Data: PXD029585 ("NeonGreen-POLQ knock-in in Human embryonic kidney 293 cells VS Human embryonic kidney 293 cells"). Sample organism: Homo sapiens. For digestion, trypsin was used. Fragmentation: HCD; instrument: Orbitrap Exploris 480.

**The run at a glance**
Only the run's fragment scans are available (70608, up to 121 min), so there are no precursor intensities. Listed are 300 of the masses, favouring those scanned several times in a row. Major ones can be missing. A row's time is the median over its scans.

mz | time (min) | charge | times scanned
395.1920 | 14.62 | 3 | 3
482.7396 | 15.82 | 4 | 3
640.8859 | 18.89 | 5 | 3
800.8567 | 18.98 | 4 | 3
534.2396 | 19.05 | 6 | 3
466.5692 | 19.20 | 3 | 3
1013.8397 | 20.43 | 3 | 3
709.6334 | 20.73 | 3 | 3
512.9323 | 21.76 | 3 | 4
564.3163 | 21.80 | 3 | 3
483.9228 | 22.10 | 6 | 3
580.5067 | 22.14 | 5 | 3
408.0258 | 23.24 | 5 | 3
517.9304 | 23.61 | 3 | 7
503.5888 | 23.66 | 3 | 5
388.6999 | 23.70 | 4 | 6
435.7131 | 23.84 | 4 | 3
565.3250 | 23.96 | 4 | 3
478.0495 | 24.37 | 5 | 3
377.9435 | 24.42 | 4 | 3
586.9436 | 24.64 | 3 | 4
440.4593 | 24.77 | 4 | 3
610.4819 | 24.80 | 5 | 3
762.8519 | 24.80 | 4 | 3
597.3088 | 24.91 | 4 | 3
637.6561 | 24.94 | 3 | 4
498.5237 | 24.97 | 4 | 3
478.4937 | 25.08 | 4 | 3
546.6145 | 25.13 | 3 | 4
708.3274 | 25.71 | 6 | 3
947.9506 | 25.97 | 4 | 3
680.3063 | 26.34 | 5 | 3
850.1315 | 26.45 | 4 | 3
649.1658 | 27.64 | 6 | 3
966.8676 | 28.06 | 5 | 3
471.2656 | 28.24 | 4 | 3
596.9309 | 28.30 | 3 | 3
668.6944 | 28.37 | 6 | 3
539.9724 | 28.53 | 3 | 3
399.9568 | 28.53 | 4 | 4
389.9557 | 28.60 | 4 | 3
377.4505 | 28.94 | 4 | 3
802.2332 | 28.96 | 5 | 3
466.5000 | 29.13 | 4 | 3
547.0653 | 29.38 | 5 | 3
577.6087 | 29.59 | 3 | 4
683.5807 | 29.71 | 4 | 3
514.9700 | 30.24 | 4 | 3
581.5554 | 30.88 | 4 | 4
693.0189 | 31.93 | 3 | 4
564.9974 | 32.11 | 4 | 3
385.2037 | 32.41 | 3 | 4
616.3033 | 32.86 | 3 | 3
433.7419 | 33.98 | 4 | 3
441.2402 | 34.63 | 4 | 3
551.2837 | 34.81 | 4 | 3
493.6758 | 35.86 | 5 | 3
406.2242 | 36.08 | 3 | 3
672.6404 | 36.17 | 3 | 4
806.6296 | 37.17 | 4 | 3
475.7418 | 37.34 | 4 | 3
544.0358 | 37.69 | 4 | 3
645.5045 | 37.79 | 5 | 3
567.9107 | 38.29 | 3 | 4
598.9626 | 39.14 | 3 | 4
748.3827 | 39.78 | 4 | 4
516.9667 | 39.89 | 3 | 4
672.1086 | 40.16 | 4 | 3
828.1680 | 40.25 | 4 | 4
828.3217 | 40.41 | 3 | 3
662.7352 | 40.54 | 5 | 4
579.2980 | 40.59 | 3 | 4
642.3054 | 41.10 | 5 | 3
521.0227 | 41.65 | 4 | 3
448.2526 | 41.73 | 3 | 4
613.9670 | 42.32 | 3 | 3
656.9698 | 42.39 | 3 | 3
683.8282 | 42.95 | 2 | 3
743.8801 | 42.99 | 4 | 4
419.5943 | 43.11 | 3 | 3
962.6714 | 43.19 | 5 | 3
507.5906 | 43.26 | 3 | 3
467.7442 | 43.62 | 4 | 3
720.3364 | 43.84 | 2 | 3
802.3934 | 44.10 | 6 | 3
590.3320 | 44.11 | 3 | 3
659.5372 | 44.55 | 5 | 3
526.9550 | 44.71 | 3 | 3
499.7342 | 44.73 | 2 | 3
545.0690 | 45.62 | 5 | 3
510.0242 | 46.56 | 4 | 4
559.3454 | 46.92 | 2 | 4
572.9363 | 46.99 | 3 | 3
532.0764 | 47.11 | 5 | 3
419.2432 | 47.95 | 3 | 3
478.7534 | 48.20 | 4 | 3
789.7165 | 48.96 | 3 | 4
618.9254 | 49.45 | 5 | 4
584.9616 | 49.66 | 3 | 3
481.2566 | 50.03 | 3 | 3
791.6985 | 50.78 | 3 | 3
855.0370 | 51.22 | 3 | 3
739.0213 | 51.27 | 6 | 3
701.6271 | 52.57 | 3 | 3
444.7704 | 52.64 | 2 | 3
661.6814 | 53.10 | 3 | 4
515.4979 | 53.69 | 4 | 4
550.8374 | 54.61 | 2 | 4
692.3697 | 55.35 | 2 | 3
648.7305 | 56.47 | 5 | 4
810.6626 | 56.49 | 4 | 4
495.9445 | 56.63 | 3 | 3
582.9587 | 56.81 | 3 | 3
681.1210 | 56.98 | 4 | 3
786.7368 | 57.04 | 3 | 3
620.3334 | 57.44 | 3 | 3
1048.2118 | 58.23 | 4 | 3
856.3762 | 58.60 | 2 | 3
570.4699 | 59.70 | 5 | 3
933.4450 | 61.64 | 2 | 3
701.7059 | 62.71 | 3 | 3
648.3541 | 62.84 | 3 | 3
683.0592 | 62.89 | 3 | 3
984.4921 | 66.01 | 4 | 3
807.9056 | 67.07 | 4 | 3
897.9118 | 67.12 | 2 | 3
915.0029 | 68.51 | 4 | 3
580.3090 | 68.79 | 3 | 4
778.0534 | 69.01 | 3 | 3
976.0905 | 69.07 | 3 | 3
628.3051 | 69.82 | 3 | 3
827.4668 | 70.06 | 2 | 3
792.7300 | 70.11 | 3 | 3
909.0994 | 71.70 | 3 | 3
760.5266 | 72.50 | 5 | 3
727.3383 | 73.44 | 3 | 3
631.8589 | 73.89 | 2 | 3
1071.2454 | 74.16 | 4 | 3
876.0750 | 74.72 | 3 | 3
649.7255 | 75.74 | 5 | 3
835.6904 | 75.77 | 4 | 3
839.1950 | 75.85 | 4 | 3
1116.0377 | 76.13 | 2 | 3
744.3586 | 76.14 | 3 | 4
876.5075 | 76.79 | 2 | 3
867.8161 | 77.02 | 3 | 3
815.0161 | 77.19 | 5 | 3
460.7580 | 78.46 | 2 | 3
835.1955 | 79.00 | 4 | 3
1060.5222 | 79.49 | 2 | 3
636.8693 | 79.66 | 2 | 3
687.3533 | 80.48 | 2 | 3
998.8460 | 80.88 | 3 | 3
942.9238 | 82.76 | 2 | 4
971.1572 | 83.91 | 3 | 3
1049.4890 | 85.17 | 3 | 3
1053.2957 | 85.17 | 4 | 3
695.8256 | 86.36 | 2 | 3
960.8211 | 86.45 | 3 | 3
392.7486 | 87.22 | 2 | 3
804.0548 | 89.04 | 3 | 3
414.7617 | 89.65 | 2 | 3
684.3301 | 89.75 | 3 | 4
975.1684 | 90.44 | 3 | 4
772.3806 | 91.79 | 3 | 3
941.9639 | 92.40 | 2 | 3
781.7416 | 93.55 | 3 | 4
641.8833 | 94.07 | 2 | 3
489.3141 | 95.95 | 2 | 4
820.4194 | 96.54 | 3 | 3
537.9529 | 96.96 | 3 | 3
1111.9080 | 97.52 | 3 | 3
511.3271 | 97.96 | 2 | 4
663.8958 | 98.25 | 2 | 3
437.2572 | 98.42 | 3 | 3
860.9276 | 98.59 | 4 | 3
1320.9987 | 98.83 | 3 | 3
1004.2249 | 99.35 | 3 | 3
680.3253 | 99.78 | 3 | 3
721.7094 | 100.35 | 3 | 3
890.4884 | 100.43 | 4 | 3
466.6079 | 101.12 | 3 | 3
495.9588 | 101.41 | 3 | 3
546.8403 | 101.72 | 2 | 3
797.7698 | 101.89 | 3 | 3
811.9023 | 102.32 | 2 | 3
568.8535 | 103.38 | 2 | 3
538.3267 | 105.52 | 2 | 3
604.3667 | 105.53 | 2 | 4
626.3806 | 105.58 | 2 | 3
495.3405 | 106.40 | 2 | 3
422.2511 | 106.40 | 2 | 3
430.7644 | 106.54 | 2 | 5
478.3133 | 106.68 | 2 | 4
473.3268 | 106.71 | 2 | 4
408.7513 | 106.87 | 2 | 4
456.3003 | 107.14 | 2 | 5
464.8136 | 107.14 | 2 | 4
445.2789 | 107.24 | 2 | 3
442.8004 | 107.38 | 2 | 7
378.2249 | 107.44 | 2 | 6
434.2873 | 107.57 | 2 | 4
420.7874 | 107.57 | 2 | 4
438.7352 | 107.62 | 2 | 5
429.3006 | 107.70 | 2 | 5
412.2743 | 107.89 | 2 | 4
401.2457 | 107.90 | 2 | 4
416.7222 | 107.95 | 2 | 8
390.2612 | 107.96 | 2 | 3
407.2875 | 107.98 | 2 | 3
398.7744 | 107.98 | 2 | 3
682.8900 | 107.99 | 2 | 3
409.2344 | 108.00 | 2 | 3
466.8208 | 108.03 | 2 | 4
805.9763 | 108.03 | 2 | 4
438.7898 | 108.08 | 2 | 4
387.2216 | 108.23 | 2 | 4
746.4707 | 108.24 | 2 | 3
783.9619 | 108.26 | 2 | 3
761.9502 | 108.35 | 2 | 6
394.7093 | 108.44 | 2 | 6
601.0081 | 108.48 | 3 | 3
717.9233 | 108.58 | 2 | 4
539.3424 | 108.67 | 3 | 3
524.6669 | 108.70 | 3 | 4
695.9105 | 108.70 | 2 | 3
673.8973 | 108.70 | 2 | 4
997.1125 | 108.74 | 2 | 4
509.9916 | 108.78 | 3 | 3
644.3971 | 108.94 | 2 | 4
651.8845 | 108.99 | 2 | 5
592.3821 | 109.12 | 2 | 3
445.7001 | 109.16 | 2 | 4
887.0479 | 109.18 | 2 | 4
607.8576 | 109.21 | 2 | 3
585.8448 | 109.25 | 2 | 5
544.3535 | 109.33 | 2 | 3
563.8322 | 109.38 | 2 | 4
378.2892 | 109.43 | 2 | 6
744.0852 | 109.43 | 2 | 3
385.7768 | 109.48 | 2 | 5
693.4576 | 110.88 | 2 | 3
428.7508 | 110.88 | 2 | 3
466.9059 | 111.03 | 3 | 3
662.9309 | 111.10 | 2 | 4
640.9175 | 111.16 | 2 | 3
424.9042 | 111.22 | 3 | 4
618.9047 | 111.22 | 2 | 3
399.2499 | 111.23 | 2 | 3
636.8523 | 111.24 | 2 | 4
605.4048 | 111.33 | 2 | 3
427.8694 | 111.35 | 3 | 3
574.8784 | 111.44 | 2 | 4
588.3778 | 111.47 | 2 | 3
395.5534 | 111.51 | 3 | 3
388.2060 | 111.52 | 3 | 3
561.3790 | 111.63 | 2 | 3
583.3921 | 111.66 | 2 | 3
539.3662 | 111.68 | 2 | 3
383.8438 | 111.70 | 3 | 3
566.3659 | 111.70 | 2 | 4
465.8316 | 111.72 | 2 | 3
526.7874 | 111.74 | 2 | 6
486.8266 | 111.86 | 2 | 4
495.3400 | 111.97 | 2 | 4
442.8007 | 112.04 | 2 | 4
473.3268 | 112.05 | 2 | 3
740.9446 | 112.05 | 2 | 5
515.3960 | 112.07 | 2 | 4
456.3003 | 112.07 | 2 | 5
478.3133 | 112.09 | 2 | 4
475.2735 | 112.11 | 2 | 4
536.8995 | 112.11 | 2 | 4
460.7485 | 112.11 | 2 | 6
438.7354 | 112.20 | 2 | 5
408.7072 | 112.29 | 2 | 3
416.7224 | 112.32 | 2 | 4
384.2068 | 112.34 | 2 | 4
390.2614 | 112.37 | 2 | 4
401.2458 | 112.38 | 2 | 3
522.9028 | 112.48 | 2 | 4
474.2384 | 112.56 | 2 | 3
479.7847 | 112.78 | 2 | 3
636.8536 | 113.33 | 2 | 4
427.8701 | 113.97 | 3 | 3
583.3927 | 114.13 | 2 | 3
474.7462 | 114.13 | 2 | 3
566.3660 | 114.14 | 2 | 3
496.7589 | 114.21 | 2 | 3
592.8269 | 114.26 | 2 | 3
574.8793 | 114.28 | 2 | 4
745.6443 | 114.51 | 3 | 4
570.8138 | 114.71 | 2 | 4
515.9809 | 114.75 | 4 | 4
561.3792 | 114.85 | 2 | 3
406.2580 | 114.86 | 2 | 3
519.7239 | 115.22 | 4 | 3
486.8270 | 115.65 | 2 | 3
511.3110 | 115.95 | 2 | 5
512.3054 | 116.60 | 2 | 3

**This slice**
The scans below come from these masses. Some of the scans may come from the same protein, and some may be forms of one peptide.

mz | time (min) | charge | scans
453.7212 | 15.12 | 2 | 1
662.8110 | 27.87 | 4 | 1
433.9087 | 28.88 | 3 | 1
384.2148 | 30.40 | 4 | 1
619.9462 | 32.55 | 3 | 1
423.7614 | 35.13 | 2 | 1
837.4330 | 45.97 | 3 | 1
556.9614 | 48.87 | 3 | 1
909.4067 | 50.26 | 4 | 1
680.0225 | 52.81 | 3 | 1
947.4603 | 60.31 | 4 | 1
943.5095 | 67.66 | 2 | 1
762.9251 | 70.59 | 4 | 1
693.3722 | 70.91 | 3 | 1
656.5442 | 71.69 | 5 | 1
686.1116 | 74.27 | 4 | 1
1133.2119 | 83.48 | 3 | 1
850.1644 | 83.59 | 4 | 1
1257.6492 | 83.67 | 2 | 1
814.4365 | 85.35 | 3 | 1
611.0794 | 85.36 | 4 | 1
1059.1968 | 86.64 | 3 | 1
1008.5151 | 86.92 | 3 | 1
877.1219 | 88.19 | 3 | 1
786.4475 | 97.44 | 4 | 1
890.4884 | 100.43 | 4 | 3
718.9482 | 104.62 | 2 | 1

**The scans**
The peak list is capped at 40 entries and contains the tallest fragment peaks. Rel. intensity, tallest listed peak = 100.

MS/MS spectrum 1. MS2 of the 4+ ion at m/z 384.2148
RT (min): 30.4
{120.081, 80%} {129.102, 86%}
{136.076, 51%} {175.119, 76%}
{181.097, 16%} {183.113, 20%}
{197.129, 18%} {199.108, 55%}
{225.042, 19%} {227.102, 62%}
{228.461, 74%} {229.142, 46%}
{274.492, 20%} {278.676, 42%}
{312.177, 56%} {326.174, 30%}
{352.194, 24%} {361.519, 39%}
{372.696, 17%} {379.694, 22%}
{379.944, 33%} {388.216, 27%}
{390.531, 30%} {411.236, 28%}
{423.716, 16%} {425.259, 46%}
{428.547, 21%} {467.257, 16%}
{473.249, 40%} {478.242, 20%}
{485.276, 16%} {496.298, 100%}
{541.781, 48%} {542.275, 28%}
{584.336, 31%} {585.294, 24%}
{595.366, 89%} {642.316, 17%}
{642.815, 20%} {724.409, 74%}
Peptide candidates: {"TGKTPVEPEVAIHR": "almost certain"}
Source protein: Small ribosomal subunit protein uS10 (RPS20, P60866)
Identified fragments: 175.119 y(1); 274.492 y(7)^3+; 312.177 y(2); 388.216 b(4); 411.236 y(7)^2+; 425.259 y(3); 467.257 b(5)-H2O; 485.276 b(5); 496.298 y(4); 584.336 b(6); 595.366 y(5); 724.409 y(6)

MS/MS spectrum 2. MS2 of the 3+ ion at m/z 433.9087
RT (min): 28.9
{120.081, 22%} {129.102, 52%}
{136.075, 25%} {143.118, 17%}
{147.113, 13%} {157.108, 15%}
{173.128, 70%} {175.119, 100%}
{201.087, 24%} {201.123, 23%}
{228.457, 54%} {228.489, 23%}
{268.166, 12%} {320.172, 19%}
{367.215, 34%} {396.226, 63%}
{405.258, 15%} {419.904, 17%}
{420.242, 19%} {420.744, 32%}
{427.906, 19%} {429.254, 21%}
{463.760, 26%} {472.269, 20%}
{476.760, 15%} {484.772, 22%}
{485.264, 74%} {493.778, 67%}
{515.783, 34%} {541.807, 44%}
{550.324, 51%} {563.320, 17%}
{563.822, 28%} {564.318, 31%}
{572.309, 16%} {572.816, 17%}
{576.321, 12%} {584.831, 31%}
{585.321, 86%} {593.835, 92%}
Peptide candidates: {"(+42.01)-ASLEVSRSPRR": "almost certain"}
Source protein: Dolichol-phosphate mannosyltransferase subunit 1 (DPM1, O60762)
Identified fragments: 157.108 y(1)-H2O; 173.128 int. SL-CO; 175.119 y(1); 201.087 b(2); 201.123 int. SL; 367.215 y(9)^3+; 396.226 y(10)^3+; 420.744 y(7)-NH3^2+; 427.906 precursor-H2O^3+; 429.254 y(7)^2+; 484.772 y(8)-H2O^2+; 485.264 y(8)-NH3^2+; 493.778 y(8)^2+; 541.807 y(9)-NH3^2+; 550.324 y(9)^2+; 584.831 y(10)-H2O^2+; 585.321 y(10)-NH3^2+; 593.835 y(10)^2+

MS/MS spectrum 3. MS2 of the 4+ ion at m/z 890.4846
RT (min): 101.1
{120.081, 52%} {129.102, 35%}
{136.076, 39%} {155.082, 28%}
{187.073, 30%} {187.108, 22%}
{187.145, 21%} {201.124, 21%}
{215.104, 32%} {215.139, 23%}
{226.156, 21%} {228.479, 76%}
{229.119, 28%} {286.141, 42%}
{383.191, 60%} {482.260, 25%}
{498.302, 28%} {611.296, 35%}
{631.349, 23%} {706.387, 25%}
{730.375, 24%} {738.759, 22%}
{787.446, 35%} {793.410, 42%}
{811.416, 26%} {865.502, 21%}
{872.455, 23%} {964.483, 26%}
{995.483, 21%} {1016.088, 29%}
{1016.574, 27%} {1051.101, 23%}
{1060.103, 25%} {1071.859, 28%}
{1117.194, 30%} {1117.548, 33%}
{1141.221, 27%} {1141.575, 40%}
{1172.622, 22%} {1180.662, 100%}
Peptide candidates: {"RLIDLHSPSEIVKQITSISIEPGVEVEVTIADA": "about even"}
Source protein: Small ribosomal subunit protein uS10 (RPS20, P60866), if the peptide is right
Identified fragments: 187.073 y(2)-H2O; 286.141 int. GVE; 383.191 int. EPGV; 482.260 int. PGVEV; 498.302 b(4); 631.349 b(11)^2+; 787.446 b(21)^3+; 865.502 b(15)^2+; 1016.088 b(18)^2+; 1180.662 b(21)^2+

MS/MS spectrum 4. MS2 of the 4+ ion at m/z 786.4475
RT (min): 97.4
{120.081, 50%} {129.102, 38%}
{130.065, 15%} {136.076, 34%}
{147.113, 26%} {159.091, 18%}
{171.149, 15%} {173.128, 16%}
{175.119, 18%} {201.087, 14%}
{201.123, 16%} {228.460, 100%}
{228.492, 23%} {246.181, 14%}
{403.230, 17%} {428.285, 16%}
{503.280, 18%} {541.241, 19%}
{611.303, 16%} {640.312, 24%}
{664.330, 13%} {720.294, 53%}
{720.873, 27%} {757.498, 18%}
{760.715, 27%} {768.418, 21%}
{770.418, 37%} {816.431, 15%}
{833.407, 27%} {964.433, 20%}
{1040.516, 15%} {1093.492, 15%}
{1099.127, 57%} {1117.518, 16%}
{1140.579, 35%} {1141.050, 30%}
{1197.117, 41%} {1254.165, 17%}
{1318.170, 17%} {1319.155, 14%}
Peptide candidates: {"QNKYSVLLPTYNERENLPLIVWLLVK": "about even"}
Source protein: Dolichol-phosphate mannosyltransferase subunit 1 (DPM1, O60762), if the peptide is right
Identified fragments: 129.102 y(1)-H2O; 136.076 immonium Y; 147.113 y(1); 159.091 immonium W; 246.181 y(2); 757.498 y(6); 816.431 b(7)-NH3; 1099.127 y(18)^2+

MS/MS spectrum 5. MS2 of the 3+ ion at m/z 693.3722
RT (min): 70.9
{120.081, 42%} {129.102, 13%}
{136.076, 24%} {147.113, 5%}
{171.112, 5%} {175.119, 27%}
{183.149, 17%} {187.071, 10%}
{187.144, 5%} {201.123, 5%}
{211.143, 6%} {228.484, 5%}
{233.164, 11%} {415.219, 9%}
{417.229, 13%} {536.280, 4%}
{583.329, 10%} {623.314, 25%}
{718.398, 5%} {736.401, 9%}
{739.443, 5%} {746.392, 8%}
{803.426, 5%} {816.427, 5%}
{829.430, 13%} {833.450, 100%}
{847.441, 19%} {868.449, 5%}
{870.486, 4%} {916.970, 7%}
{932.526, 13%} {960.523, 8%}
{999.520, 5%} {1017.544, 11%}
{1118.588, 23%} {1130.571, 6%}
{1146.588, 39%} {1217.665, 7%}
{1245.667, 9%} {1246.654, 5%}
Peptide candidates: {"ARQLNYTIGEVPISFVDR": "almost certain"}
Source protein: Dolichol-phosphate mannosyltransferase subunit 1 (DPM1, O60762)
Identified fragments: 120.081 immonium F; 136.076 immonium Y; 171.112 int. IG; 175.119 y(1); 183.149 int. PI-CO; 187.071 int. GE; 201.123 int. IS; 211.143 int. PI; 415.219 b(7)-H2O^2+; 417.229 y(7)^2+; 536.280 y(4); 583.329 b(5); 623.314 y(5); 718.398 a(6); 736.401 y(6); 746.392 b(6); 816.427 y(7)-NH3; 829.430 b(7)-H2O; 833.450 y(7); 847.441 b(7); 932.526 y(8); 960.523 b(8); 1017.544 b(9); 1118.588 y(10); 1146.588 b(10); 1217.665 a(11); 1245.667 b(11)

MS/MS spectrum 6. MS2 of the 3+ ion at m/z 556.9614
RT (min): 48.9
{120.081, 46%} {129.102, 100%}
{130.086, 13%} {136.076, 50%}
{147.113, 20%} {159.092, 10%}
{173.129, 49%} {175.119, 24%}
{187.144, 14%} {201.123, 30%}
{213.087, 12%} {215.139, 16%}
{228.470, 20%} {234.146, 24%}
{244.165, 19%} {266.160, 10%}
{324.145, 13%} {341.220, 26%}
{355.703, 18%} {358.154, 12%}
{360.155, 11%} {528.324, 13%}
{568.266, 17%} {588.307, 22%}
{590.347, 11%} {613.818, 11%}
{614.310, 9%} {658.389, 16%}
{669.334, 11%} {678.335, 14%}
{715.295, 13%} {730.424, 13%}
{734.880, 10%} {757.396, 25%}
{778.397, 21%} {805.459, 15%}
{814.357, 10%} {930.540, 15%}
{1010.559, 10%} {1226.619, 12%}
Peptide candidates: {"ISLESEYEKIKDSK": "almost certain"}
Source protein: Cytochrome c oxidase assembly protein COX16 homolog, mitochondrial (COX16, Q9P0S2)
Identified fragments: 129.102 y(1)-H2O; 130.086 y(1)-NH3; 136.076 immonium Y; 147.113 y(1); 173.129 a(2); 201.123 b(2); 234.146 y(2); 590.347 y(5); 613.818 y(10)^2+; 669.334 y(11)-H2O^2+; 678.335 y(11)^2+; 734.880 y(12)^2+; 778.397 y(13)^2+; 1010.559 y(8); 1226.619 y(10)

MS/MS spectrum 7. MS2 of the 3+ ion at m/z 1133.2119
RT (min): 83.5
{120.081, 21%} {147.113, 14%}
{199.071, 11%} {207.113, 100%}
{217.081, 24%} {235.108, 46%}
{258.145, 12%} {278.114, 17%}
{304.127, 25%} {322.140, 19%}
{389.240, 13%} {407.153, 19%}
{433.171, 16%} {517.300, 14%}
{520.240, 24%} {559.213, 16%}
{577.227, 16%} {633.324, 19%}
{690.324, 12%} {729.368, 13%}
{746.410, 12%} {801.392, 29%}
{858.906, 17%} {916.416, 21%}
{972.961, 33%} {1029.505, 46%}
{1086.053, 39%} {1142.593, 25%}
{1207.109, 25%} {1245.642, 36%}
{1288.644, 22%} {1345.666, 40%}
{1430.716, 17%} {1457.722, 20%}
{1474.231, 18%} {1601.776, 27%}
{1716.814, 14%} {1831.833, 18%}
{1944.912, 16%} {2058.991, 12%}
Peptide candidates: {"SFSESGINYEIIIIDDGSPDGTRDVAEQLEK": "almost certain"}
Source protein: Dolichol-phosphate mannosyltransferase subunit 1 (DPM1, O60762)
Identified fragments: 120.081 immonium F; 147.113 y(1); 199.071 int. SE-H2O; 207.113 a(2); 217.081 int. SE; 235.108 b(2); 258.145 y(2)-H2O; 278.114 int. NY; 304.127 b(3)-H2O; 322.140 b(3); 389.240 y(3); 407.153 int. NYE; 433.171 b(4)-H2O; 517.300 y(4); 520.240 int. INYE; 577.227 b(6)-H2O; 729.368 y(13)^2+; 801.392 y(15)^2+; 858.906 y(16)^2+; 916.416 y(17)^2+; 972.961 y(18)^2+; 1029.505 y(19)^2+; 1086.053 y(20)^2+; 1142.593 y(21)^2+; 1207.109 y(22)^2+; 1245.642 y(11); 1288.644 y(23)^2+; 1345.666 y(24)^2+; 1430.716 y(26)^2+; 1457.722 y(13); 1474.231 y(27)^2+; 1601.776 y(15); 1716.814 y(16); 1831.833 y(17); 1944.912 y(18)

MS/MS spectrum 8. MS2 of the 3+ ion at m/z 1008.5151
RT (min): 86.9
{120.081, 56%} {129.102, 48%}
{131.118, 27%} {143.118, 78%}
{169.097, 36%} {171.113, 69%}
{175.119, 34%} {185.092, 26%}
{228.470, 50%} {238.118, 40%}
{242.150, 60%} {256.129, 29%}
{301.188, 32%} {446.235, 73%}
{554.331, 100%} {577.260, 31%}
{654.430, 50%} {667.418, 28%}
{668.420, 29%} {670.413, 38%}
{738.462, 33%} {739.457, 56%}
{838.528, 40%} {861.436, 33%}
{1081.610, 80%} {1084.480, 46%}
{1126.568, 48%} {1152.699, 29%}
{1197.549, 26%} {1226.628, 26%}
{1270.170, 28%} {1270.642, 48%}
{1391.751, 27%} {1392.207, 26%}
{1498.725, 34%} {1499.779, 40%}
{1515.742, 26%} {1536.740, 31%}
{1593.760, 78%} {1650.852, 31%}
Peptide candidates: {"AVANESGLNFISVKGPELLNMYVGESER": "highly likely"}
Source protein: Nuclear valosin-containing protein-like (NVL, O15381)
Identified fragments: 120.081 immonium F; 143.118 a(2); 171.113 b(2); 175.119 y(1); 242.150 b(3); 577.260 y(5); 861.436 y(15)^2+; 1084.480 y(9); 1197.549 y(10); 1226.628 y(22)^2+; 1536.740 y(13); 1593.760 y(14)

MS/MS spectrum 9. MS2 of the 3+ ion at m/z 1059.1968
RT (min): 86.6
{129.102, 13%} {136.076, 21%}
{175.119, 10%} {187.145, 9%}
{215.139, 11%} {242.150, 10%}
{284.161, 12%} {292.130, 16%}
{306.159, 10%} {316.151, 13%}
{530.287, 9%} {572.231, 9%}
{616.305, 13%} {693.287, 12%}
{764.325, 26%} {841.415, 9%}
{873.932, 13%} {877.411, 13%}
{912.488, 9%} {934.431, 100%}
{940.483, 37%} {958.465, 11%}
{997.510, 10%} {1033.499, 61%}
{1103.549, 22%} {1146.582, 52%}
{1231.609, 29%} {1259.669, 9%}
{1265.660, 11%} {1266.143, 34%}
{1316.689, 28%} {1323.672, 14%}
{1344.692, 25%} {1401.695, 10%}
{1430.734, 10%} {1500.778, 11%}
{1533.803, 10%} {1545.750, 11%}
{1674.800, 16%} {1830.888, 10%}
Peptide candidates: {"LQEGRGEAVYQIGVEDNGLLVGLAEEEMR as its M+1 isotope": "almost certain"}
Source protein: GTP-binding protein 2 (GTPBP2, Q9BX10)
Identified fragments: 136.076 immonium Y; 175.119 y(1); 242.150 b(2); 292.130 int. YQ; 306.159 y(2); 616.305 b(11)^2+; 693.287 y(5); 764.325 y(6); 841.415 b(8); 877.411 y(7); 912.488 a(9); 934.431 y(8); 940.483 b(9); 958.465 b(18)^2+; 1033.499 y(9); 1103.549 b(10); 1146.582 y(10); 1231.609 b(11); 1259.669 y(11); 1316.689 y(12); 1344.692 b(12); 1430.734 y(13); 1500.778 b(14); 1545.750 y(14); 1674.800 y(15); 1830.888 y(17)

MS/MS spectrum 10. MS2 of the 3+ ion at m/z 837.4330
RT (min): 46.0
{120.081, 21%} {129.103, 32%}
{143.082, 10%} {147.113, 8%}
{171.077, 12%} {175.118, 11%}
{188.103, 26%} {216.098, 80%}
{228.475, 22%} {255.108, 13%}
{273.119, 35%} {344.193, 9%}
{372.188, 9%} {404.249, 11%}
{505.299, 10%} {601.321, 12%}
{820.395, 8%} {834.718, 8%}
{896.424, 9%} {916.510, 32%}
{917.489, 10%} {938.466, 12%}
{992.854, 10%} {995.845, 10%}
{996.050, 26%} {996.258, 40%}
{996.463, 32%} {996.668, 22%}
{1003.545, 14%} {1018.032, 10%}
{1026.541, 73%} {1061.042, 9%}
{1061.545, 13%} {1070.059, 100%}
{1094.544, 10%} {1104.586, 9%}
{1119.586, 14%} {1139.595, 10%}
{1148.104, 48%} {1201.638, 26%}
Peptide candidates: {"NTGVSPASRPSPGTPTSPSNLTSGLK": "highly likely"}
Source protein: Regulation of nuclear pre-mRNA domain-containing protein 2 (RPRD2, Q5VT52)
Identified fragments: 129.103 y(1)-H2O; 147.113 y(1); 188.103 a(2); 216.098 b(2); 255.108 b(3)-H2O; 273.119 b(3); 344.193 a(4); 372.188 b(4); 404.249 y(4); 505.299 y(5); 601.321 y(12)^2+; 916.510 y(9); 1003.545 y(10); 1018.032 y(21)-NH3^2+; 1026.541 y(21)^2+; 1061.042 y(22)-H2O^2+; 1061.545 y(22)-NH3^2+; 1070.059 y(22)^2+; 1104.586 y(11); 1119.586 y(23)^2+; 1139.595 y(24)-NH3^2+; 1148.104 y(24)^2+; 1201.638 y(12)

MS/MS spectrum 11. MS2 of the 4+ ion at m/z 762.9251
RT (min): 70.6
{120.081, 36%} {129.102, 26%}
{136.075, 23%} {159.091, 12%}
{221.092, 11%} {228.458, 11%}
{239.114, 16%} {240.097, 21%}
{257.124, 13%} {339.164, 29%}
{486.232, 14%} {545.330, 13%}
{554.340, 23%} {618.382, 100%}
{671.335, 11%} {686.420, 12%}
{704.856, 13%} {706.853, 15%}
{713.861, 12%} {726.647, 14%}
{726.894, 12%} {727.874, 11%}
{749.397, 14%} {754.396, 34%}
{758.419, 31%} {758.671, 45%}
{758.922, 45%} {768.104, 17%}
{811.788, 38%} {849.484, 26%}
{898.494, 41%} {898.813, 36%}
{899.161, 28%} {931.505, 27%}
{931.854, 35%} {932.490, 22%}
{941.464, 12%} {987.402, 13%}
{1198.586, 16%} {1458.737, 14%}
Peptide candidates: {"QQVFIMAATNRPDIIDPAILRPGRLDK": "about even"}
Source protein: Nuclear valosin-containing protein-like (NVL, O15381), if the peptide is right
Identified fragments: 120.081 immonium F; 129.102 y(1)-H2O; 239.114 b(2)-H2O; 240.097 b(2)-NH3; 257.124 b(2); 339.164 b(3)-NH3; 486.232 b(4)-NH3; 618.382 y(11)^2+; 727.874 b(13)-H2O^2+; 758.419 precursor-H2O^4+; 758.671 precursor-NH3^4+; 758.922 precursor-NH3^4+ iso1; 768.104 y(21)^3+; 811.788 y(22)^3+; 849.484 y(23)^3+; 898.494 y(24)^3+

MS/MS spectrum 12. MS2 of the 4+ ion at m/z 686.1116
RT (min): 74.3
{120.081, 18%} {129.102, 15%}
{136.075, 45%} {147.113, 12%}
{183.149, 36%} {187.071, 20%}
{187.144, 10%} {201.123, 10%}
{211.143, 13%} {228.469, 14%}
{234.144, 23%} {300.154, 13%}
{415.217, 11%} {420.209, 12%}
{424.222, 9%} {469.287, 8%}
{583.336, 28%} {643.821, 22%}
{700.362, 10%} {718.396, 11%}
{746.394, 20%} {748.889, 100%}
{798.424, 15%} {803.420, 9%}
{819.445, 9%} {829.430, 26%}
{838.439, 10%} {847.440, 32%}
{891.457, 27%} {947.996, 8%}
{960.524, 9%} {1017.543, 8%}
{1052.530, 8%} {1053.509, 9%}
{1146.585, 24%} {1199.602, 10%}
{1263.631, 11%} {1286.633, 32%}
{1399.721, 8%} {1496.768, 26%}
Compared with scan 5, the neutral mass is about 663.32 Da heavier. Recurring here: that scan's b(5), b(6), b(7), b(8), b(9) and b(10). Moved by the same mass: scan 5's y(1) to 838.439 (y(7) here), y(4) to 1199.602 (y(10) here), y(5) to 1286.633 (y(11) here), y(6) to 1399.721 (y(12) here), y(7) to 1496.768 (y(13) here).
Peptide candidates: {"ARQLNYTIGEVPISFVDRVYGESK": "almost certain"}
Source protein: Dolichol-phosphate mannosyltransferase subunit 1 (DPM1, O60762)
Identified fragments: 120.081 immonium F; 129.102 y(1)-H2O; 136.075 immonium Y; 147.113 y(1); 183.149 int. PI-CO; 187.071 int. GE; 201.123 int. IS; 211.143 int. PI; 234.144 y(2); 300.154 int. IGE; 415.217 b(7)-H2O^2+; 420.209 y(4); 424.222 b(7)^2+; 469.287 b(4); 583.336 b(5); 643.821 y(11)^2+; 700.362 y(12)^2+; 718.396 a(6); 746.394 b(6); 748.889 y(13)^2+; 798.424 y(14)^2+; 819.445 a(7); 829.430 b(7)-H2O; 838.439 y(7); 847.440 b(7); 891.457 y(16)^2+; 947.996 y(17)^2+; 960.524 b(8); 1017.543 b(9); 1052.530 y(9); 1146.585 b(10); 1199.602 y(10); 1286.633 y(11); 1399.721 y(12); 1496.768 y(13)

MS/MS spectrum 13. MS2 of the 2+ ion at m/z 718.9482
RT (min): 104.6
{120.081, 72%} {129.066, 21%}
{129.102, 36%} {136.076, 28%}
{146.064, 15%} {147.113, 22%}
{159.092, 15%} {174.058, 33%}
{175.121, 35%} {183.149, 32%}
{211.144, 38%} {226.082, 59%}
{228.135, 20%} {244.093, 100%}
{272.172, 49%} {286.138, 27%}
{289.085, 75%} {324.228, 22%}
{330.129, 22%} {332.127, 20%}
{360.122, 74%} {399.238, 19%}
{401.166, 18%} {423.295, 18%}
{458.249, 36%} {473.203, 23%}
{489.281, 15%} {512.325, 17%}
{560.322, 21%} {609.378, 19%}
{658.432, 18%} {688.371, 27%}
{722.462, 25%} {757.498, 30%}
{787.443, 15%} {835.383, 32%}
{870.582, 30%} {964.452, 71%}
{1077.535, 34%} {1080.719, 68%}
Peptide candidates: {"ENLPLIVWLLVK": "almost certain"}
Source protein: Dolichol-phosphate mannosyltransferase subunit 1 (DPM1, O60762)
Identified fragments: 129.102 y(1)-H2O; 147.113 y(1); 159.092 immonium W; 226.082 b(2)-H2O; 244.093 b(2); 324.228 int. LPL; 399.238 int. IVW; 423.295 int. PLIV; 512.325 int. LIVW; 609.378 int. PLIVW; 658.432 y(5); 722.462 int. PLIVWL; 757.498 y(6); 870.582 y(7); 1080.719 y(9)

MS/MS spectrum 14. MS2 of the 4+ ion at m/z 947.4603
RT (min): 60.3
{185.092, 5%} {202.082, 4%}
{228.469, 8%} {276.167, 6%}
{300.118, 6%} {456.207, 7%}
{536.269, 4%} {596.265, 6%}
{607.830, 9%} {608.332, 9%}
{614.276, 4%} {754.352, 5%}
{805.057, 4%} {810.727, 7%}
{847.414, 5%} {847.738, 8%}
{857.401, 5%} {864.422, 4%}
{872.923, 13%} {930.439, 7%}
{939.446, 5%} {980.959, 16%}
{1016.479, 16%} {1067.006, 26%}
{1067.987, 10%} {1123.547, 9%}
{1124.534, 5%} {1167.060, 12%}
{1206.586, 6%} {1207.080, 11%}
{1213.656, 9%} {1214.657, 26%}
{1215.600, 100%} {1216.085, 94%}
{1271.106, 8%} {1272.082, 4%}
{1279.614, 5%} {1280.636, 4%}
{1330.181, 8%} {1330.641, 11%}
Peptide candidates: {"GTPSDGVSLSNLTQPSLTATDQQQQEEHYRIETR": "highly likely"}
Source protein: Regulation of nuclear pre-mRNA domain-containing protein 2 (RPRD2, Q5VT52)
Identified fragments: 185.092 int. PS; 202.082 int. SN; 276.167 y(2); 300.118 int. PSD; 456.207 int. PSDGV; 596.265 b(7)-H2O; 614.276 b(7); 810.727 y(20)^3+; 872.923 y(13)^2+; 930.439 y(14)^2+; 980.959 y(15)^2+; 1016.479 y(16)^2+; 1067.006 y(17)^2+; 1123.547 y(18)^2+; 1167.060 y(19)^2+; 1206.586 y(20)-H2O^2+; 1207.080 y(20)-NH3^2+; 1215.600 y(20)^2+; 1271.106 y(21)-NH3^2+; 1279.614 y(21)^2+

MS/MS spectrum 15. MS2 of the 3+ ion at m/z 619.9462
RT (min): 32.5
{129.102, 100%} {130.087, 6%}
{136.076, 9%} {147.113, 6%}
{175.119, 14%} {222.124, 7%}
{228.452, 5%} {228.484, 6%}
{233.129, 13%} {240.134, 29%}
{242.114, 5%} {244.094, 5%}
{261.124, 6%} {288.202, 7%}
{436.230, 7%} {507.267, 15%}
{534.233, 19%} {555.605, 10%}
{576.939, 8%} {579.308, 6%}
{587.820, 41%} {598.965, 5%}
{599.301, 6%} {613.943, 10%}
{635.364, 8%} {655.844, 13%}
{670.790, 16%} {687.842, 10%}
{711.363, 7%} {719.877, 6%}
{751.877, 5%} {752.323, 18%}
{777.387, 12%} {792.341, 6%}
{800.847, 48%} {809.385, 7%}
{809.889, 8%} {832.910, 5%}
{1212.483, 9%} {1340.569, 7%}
Peptide candidates: {"KM(+15.99)NKQTFPEHC(+47.98)SLCK": "less likely", "KM(+15.99)NKQTFPEHCSLC(+47.98)K": "less likely"}
Source protein: General transcription factor 3C polypeptide 4 (GTF3C4, Q9UKN8), if the peptide is right
Identified fragments (best match): 129.102 y(1)-H2O; 130.087 y(1)-NH3; 147.113 y(1); 613.943 precursor-H2O^3+; 670.790 y(11)^2+; 1212.483 y(10); 1340.569 y(11)

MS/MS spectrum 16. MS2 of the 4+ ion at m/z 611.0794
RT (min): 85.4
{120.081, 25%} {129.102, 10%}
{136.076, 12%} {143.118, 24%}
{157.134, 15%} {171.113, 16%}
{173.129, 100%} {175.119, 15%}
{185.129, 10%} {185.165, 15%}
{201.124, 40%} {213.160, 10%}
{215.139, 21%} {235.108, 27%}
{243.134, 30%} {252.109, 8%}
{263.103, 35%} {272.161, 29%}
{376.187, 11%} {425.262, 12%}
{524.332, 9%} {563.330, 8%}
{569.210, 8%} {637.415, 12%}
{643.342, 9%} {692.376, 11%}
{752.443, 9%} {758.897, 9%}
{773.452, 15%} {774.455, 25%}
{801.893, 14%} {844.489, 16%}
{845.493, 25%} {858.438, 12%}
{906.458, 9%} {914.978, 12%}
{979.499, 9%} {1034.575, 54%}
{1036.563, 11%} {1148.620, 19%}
Peptide candidates: {"SIAVLELICDVHNPGQDLVIHR": "almost certain"}
Source protein: General transcription factor 3C polypeptide 4 (GTF3C4, Q9UKN8)
Identified fragments: 143.118 int. AV-CO; 157.134 int. IA-CO; 171.113 int. AV; 173.129 a(2); 175.119 y(1); 185.129 int. IA; 185.165 int. VL-CO; 201.124 b(2); 213.160 int. VL; 215.139 int. LE-CO; 243.134 int. LE; 252.109 int. HN; 272.161 b(3); 425.262 y(3); 524.332 y(4); 637.415 y(5); 643.342 y(11)^2+; 752.443 y(6); 801.893 y(14)^2+; 858.438 y(15)^2+; 906.458 y(16)-NH3^2+; 914.978 y(16)^2+; 979.499 y(17)^2+; 1034.575 y(9); 1148.620 y(10)

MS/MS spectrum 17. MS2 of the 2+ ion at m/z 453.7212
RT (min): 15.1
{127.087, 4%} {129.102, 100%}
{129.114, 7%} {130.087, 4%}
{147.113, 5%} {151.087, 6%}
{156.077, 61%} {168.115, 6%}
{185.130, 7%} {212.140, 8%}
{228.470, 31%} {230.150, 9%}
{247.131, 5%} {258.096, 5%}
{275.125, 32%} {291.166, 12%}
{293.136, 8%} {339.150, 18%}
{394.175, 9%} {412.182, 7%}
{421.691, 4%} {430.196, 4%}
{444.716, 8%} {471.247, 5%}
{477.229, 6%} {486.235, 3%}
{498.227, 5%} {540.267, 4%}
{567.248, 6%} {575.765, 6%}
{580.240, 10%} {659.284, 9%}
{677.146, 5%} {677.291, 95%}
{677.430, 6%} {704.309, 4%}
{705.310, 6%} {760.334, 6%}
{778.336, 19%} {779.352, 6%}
Peptide candidates: {"KTPCGEGSK": "almost certain"}
Source protein: Small ribosomal subunit protein uS10 (RPS20, P60866)
Identified fragments: 129.102 y(1)-H2O; 130.087 y(1)-NH3; 147.113 y(1); 212.140 b(2)-H2O; 230.150 b(2); 291.166 y(3); 339.150 y(7)^2+; 444.716 precursor-H2O^2+; 477.229 y(5); 580.240 y(6); 659.284 y(7)-H2O; 677.291 y(7); 760.334 b(8); 778.336 y(8)

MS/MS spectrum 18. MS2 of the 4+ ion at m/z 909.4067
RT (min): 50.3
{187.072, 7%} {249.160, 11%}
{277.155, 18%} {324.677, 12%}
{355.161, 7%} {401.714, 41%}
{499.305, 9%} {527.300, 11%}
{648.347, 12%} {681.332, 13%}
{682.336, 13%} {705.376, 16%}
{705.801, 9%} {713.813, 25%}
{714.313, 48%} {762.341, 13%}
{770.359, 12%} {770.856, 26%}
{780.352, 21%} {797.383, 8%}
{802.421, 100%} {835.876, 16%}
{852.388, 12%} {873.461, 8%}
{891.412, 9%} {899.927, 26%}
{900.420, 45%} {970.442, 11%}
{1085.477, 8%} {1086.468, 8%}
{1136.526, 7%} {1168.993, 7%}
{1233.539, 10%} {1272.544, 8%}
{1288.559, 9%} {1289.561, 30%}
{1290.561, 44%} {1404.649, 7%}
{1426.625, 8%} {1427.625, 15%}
Peptide candidates: {"VGPADDGPAPSGEEEGEGGGEAGGKEPAADAAPGPSAAFR": "about even"}
Source protein: General transcription factor 3C polypeptide 4 (GTF3C4, Q9UKN8), if the peptide is right
Identified fragments: 324.677 y(6)^2+; 355.161 int. PAAD; 401.714 y(8)^2+; 648.347 y(6); 705.376 y(7); 762.341 b(9)-H2O; 780.352 b(9); 802.421 y(8); 873.461 y(9); 1168.993 b(26)^2+; 1288.559 b(29)^2+

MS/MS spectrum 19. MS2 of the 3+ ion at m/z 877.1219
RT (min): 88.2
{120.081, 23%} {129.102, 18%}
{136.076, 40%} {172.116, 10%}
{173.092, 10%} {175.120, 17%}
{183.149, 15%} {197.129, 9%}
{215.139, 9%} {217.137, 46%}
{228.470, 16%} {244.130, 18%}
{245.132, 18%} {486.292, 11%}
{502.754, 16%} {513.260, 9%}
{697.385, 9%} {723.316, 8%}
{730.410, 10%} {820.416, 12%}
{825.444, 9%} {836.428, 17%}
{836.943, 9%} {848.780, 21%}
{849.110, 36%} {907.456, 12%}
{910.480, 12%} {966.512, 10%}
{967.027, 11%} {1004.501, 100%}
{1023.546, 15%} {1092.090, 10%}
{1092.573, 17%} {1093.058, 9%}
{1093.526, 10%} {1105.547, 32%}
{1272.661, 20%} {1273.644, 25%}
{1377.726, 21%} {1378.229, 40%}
Peptide candidates: {"VGQDLLAQLEAANSLTPSSELTSQR as its M+1 isotope": "highly likely"}
Source protein: Zinc finger X-linked protein ZXDA (ZXDA, P98168) (or a close relative)
Identified fragments: 129.102 a(2); 175.120 y(1); 502.754 y(9)^2+; 513.260 b(5); 697.385 b(7); 820.416 y(7); 825.444 b(8); 907.456 y(8); 1004.501 y(9); 1105.547 y(10)

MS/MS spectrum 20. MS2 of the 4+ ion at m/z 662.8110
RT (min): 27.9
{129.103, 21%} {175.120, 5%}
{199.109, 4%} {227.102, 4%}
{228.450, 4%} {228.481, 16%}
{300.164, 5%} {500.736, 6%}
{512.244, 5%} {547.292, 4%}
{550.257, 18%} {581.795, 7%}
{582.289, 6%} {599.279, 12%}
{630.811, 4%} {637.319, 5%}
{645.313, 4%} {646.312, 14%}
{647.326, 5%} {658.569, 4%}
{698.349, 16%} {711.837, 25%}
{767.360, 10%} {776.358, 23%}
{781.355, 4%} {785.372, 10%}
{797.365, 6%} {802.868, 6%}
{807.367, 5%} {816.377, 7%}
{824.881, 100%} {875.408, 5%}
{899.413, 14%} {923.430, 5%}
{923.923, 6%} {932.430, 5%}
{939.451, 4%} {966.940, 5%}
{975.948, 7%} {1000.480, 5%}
Peptide candidates: {"KGNPDSVSNTPEMEQRETTSSTPR": "almost certain"}
Source protein: Nuclear valosin-containing protein-like (NVL, O15381)
Identified fragments: 175.120 y(1); 199.109 int. TP; 227.102 int. PE; 300.164 b(3); 500.736 b(10)^2+; 512.244 b(5); 547.292 y(5); 550.257 y(14)^3+; 581.795 y(10)^2+; 599.279 b(6); 637.319 y(11)-H2O^2+; 646.312 y(11)^2+; 698.349 b(7); 711.837 y(12)^2+; 767.360 b(8)-H2O; 776.358 y(13)^2+; 785.372 b(8); 816.377 y(14)-NH3^2+; 824.881 y(14)^2+; 875.408 y(15)^2+; 899.413 b(9); 923.430 y(16)-H2O^2+; 923.923 y(16)-NH3^2+; 932.430 y(16)^2+; 966.940 y(17)-H2O^2+; 975.948 y(17)^2+; 1000.480 b(10)

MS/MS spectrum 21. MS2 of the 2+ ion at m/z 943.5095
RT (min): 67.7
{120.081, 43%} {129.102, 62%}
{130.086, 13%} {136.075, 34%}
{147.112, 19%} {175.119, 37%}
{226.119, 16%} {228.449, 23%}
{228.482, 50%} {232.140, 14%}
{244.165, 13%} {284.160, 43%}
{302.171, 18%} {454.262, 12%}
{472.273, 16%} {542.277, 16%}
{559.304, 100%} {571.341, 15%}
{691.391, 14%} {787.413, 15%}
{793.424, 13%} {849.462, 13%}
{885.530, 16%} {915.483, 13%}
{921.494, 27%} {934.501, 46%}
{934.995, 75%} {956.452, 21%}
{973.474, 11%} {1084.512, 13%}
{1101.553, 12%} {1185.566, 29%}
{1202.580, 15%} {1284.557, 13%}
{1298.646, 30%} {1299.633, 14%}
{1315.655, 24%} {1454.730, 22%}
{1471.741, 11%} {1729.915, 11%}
Peptide candidates: {"STLLGVLTQGELDNGRGR": "almost certain"}
Source protein: GTP-binding protein 2 (GTPBP2, Q9BX10)
Identified fragments: 175.119 y(1); 232.140 y(2); 284.160 b(3)-H2O; 302.171 b(3); 454.262 b(5)-H2O; 472.273 b(5); 542.277 y(5)-NH3; 559.304 y(5); 571.341 b(6); 787.413 y(7); 849.462 y(16)^2+; 934.501 precursor-H2O^2+; 934.995 precursor-NH3^2+; 956.452 y(9)-NH3; 973.474 y(9); 1084.512 y(10)-NH3; 1185.566 y(11)-NH3; 1202.580 y(11); 1298.646 y(12)-NH3; 1315.655 y(12); 1454.730 y(14)-NH3; 1471.741 y(14)

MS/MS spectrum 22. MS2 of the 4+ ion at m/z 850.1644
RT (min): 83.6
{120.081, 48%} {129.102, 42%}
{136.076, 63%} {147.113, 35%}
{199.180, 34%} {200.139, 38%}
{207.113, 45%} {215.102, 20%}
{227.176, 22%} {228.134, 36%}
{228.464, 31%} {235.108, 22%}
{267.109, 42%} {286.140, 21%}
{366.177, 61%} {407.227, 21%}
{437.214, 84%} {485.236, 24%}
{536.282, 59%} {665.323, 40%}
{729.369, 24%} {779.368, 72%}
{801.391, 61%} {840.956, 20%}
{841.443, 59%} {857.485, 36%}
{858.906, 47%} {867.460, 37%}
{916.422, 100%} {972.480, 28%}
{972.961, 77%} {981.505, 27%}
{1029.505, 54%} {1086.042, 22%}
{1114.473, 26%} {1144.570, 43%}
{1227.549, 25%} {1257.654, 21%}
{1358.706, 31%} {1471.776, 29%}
The same neutral mass as scan 7, in a different charge state and at about the same time. The peaks in common include scan 7's y(1), y(13)^2+, y(15)^2+, y(16)^2+, y(17)^2+, y(18)^2+, y(19)^2+ and y(20)^2+.
Peptide candidates: {"SFSESGINYEIIIIDDGSPDGTRDVAEQLEK": "highly likely"}
Source protein: Dolichol-phosphate mannosyltransferase subunit 1 (DPM1, O60762)
Identified fragments: 120.081 immonium F; 129.102 y(1)-H2O; 136.076 immonium Y; 147.113 y(1); 207.113 a(2); 235.108 b(2); 286.140 int. DVA; 729.369 y(13)^2+; 801.391 y(15)^2+; 858.906 y(16)^2+; 916.422 y(17)^2+; 972.961 y(18)^2+; 1029.505 y(19)^2+; 1086.042 y(20)^2+; 1114.473 b(10); 1227.549 b(11)
Probable second peptide in the scan: QVLTLYNPYEFALK (2+, m/z 849.96): 228.134 b(2); 867.460 y(7); 981.505 y(8); 1144.570 y(9); 1257.654 y(10); 1358.706 y(11); 1471.776 y(12)

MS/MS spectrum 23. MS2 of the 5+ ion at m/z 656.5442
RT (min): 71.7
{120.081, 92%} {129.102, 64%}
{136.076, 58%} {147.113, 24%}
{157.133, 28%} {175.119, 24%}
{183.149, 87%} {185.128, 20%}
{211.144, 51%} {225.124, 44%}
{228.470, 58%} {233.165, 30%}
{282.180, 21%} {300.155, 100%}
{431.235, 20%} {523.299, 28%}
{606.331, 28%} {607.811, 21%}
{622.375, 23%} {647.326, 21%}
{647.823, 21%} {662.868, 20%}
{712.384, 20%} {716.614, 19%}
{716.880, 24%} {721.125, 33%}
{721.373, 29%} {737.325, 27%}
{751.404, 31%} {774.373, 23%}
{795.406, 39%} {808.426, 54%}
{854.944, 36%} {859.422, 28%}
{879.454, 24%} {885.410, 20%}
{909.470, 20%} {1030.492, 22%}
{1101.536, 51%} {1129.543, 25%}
Peptide candidates: {"(+42.01)-SIGVPIKVLHEAEGHIVTCETNTGEVYRGK": "about even"}
Source protein: Small nuclear ribonucleoprotein Sm D3 (SNRPD3, P62318), if the peptide is right
Identified fragments: 129.102 y(1)-H2O; 136.076 immonium Y; 147.113 y(1); 225.124 b(2)-H2O; 300.155 b(3); 523.299 y(4); 622.375 y(5); 751.404 y(6); 808.426 y(7); 909.470 y(8)

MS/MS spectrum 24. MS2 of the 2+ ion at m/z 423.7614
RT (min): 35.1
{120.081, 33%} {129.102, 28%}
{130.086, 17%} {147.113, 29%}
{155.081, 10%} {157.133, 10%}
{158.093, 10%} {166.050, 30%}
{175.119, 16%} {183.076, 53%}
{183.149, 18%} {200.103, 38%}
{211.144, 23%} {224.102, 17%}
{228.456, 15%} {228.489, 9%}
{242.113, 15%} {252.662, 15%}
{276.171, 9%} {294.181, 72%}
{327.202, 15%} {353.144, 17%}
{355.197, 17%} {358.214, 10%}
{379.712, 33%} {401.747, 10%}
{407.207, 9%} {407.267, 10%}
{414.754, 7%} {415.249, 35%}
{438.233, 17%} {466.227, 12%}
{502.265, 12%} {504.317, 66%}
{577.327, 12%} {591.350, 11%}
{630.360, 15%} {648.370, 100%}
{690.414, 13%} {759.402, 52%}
Peptide candidates: {"RITLTSR": "more likely than not"}
Source protein: Small ribosomal subunit protein uS10 (RPS20, P60866), if the peptide is right
Identified fragments: 158.093 y(1)-NH3; 175.119 y(1); 414.754 precursor-H2O^2+; 415.249 precursor-NH3^2+; 577.327 y(5); 690.414 y(6)

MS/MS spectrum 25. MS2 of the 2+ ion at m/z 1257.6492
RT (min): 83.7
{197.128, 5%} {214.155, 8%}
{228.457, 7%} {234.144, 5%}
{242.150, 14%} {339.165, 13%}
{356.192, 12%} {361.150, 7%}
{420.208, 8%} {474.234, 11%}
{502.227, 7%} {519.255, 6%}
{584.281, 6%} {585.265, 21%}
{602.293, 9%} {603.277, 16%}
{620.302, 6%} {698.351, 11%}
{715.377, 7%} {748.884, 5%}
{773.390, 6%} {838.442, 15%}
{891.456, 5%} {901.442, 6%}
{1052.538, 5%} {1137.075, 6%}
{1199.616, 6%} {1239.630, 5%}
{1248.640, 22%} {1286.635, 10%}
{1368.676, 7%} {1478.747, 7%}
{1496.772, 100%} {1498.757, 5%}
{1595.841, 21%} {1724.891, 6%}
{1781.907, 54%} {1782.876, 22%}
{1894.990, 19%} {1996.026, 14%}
Relative to scan 12, this peptide measures about 227.13 Da lighter. Shared peaks include scan 12's y(2), y(4), y(7), y(9), y(11), y(13), y(13)^2+ and y(16)^2+. Moved by the same mass: that scan's b(4) to 242.150 (b(2) here), b(6) to 519.255 (b(4) here), b(7) to 620.302 (b(5) here).
Peptide candidates: {"QLNYTIGEVPISFVDRVYGESK": "almost certain"}
Source protein: Dolichol-phosphate mannosyltransferase subunit 1 (DPM1, O60762)
Identified fragments: 197.128 int. VP; 214.155 a(2); 234.144 y(2); 242.150 b(2); 339.165 b(3)-NH3; 356.192 b(3); 420.208 y(4); 502.227 b(4)-NH3; 519.255 b(4); 602.293 b(5)-H2O; 603.277 b(5)-NH3; 620.302 b(5); 715.377 b(6)-H2O; 748.884 y(13)^2+; 838.442 y(7); 891.456 y(16)^2+; 901.442 b(8)-H2O; 1052.538 y(9); 1137.075 y(20)^2+; 1248.640 precursor-H2O^2+; 1286.635 y(11); 1496.772 y(13); 1595.841 y(14); 1724.891 y(15); 1781.907 y(16); 1894.990 y(17); 1996.026 y(18)

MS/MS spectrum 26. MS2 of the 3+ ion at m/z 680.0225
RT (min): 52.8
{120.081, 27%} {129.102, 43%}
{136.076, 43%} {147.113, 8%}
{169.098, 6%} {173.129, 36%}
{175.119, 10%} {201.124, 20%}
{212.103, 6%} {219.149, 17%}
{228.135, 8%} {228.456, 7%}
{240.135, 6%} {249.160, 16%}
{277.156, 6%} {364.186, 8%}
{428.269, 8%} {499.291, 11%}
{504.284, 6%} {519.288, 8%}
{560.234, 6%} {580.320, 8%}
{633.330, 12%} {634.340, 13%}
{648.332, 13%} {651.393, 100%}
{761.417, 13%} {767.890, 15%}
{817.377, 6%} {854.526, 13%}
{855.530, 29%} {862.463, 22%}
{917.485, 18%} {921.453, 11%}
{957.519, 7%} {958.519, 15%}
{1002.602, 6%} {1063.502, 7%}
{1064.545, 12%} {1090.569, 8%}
Peptide candidates: {"FVKEPAFEDITLESERK": "almost certain"}
Source protein: Pre-mRNA-processing factor 40 homolog A (PRPF40A, O75400)
Identified fragments: 120.081 immonium F; 129.102 y(1)-H2O; 147.113 y(1); 219.149 a(2); 504.284 b(4); 519.288 y(4); 560.234 int. PAFED; 648.332 y(5); 761.417 y(6); 767.890 y(13)^2+; 862.463 y(7); 958.519 y(8)-NH3; 1063.502 b(9); 1090.569 y(9)
Probable second peptide in the scan: TVYLQSALSSSTSAEKFPSPHPSPAK (4+, m/z 680.10): 201.124 b(2); 364.186 b(3); 499.291 y(5); 917.485 y(9); 1064.545 y(10)

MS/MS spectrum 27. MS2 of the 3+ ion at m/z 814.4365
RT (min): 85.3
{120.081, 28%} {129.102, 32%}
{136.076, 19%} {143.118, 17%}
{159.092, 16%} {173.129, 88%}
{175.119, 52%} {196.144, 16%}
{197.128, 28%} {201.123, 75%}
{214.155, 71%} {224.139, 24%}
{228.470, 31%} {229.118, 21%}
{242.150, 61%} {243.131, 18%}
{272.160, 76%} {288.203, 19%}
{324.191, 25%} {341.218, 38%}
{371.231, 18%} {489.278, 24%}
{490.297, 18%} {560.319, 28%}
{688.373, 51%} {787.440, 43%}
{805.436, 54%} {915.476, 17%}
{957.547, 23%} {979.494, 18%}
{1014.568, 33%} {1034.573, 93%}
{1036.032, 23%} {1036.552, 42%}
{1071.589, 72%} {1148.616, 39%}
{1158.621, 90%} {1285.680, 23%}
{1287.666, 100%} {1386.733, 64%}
The same neutral mass as scan 16, at another charge and at about the same time. The peaks in common include that scan's b(2), b(3), y(1), y(9), y(10) and y(17)^2+.
Peptide candidates: {"SIAVLELICDVHNPGQDLVIHR": "highly likely"}
Source protein: General transcription factor 3C polypeptide 4 (GTF3C4, Q9UKN8)
Identified fragments: 173.129 a(2); 175.119 y(1); 201.123 b(2); 272.160 b(3); 371.231 b(4); 979.494 y(17)^2+; 1034.573 y(9); 1036.032 y(18)^2+; 1148.616 y(10); 1285.680 y(11)

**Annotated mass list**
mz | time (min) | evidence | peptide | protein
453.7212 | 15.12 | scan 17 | KTPCGEGSK | RPS20
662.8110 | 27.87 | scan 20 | KGNPDSVSNTPEMEQRETTSSTPR | NVL
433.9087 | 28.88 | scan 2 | (+42.01)-ASLEVSRSPRR | DPM1
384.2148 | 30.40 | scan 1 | TGKTPVEPEVAIHR | RPS20
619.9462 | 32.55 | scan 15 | KM(+15.99)NKQTFPEHC(+47.98)SLCK (only a guess) | GTF3C4, if the peptide is right
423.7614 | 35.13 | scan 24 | RITLTSR (uncertain) | RPS20, if the peptide is right
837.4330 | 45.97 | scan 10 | NTGVSPASRPSPGTPTSPSNLTSGLK | RPRD2
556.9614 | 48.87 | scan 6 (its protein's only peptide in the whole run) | ISLESEYEKIKDSK | COX16 (rests on one peptide)
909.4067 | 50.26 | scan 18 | VGPADDGPAPSGEEEGEGGGEAGGKEPAADAAPGPSAAFR (uncertain) | GTF3C4, if the peptide is right
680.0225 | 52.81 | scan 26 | FVKEPAFEDITLESERK | PRPF40A
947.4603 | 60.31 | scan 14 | GTPSDGVSLSNLTQPSLTATDQQQQEEHYRIETR | RPRD2
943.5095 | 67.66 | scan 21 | STLLGVLTQGELDNGRGR | GTPBP2
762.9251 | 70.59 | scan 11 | QQVFIMAATNRPDIIDPAILRPGRLDK (uncertain) | NVL, if the peptide is right
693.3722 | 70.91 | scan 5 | ARQLNYTIGEVPISFVDR | DPM1
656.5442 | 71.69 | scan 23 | (+42.01)-SIGVPIKVLHEAEGHIVTCETNTGEVYRGK (uncertain) | SNRPD3, if the peptide is right
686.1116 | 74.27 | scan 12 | ARQLNYTIGEVPISFVDRVYGESK | DPM1
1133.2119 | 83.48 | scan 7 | SFSESGINYEIIIIDDGSPDGTRDVAEQLEK | DPM1
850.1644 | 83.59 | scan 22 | SFSESGINYEIIIIDDGSPDGTRDVAEQLEK | DPM1
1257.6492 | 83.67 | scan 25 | QLNYTIGEVPISFVDRVYGESK | DPM1
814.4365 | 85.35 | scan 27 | SIAVLELICDVHNPGQDLVIHR | GTF3C4
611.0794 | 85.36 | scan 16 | SIAVLELICDVHNPGQDLVIHR | GTF3C4
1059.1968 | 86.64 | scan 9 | LQEGRGEAVYQIGVEDNGLLVGLAEEEMR as its M+1 isotope | GTPBP2
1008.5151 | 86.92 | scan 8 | AVANESGLNFISVKGPELLNMYVGESER | NVL
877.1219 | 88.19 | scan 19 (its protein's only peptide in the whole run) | VGQDLLAQLEAANSLTPSSELTSQR as its M+1 isotope | ZXDA (or a close relative) (rests on one peptide)
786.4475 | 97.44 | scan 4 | QNKYSVLLPTYNERENLPLIVWLLVK (uncertain) | DPM1, if the peptide is right
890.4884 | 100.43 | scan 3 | RLIDLHSPSEIVKQITSISIEPGVEVEVTIADA (uncertain) | RPS20, if the peptide is right
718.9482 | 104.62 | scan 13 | ENLPLIVWLLVK | DPM1

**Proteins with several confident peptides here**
- Scans 1 and 17: 2 peptides of Small ribosomal subunit protein uS10 (RPS20, P60866). These scans cover residues 6-19 and 67-75 of its 119 residues. Scans 3 and 24 may belong here too.
- Scans 2, 5, 7, 12, 13, 22 and 25: 6 peptides of Dolichol-phosphate mannosyltransferase subunit 1 (DPM1, O60762). These scans cover residues 2-12, 38-80 and 217-240 of its 260 residues. Scan 4 may belong here too.
- Scans 8 and 20: 2 peptides of Nuclear valosin-containing protein-like (NVL, O15381). These scans cover residues 129-152 and 634-661 of its 856 residues. Scan 11 may belong here too.
- Scans 9 and 21: 2 peptides of GTP-binding protein 2 (GTPBP2, Q9BX10). These scans cover residues 93-121 and 186-203 of its 602 residues.
- Scans 10 and 14: 2 peptides of Regulation of nuclear pre-mRNA domain-containing protein 2 (RPRD2, Q5VT52). These scans cover residues 469-494 and 1033-1066 of its 1461 residues.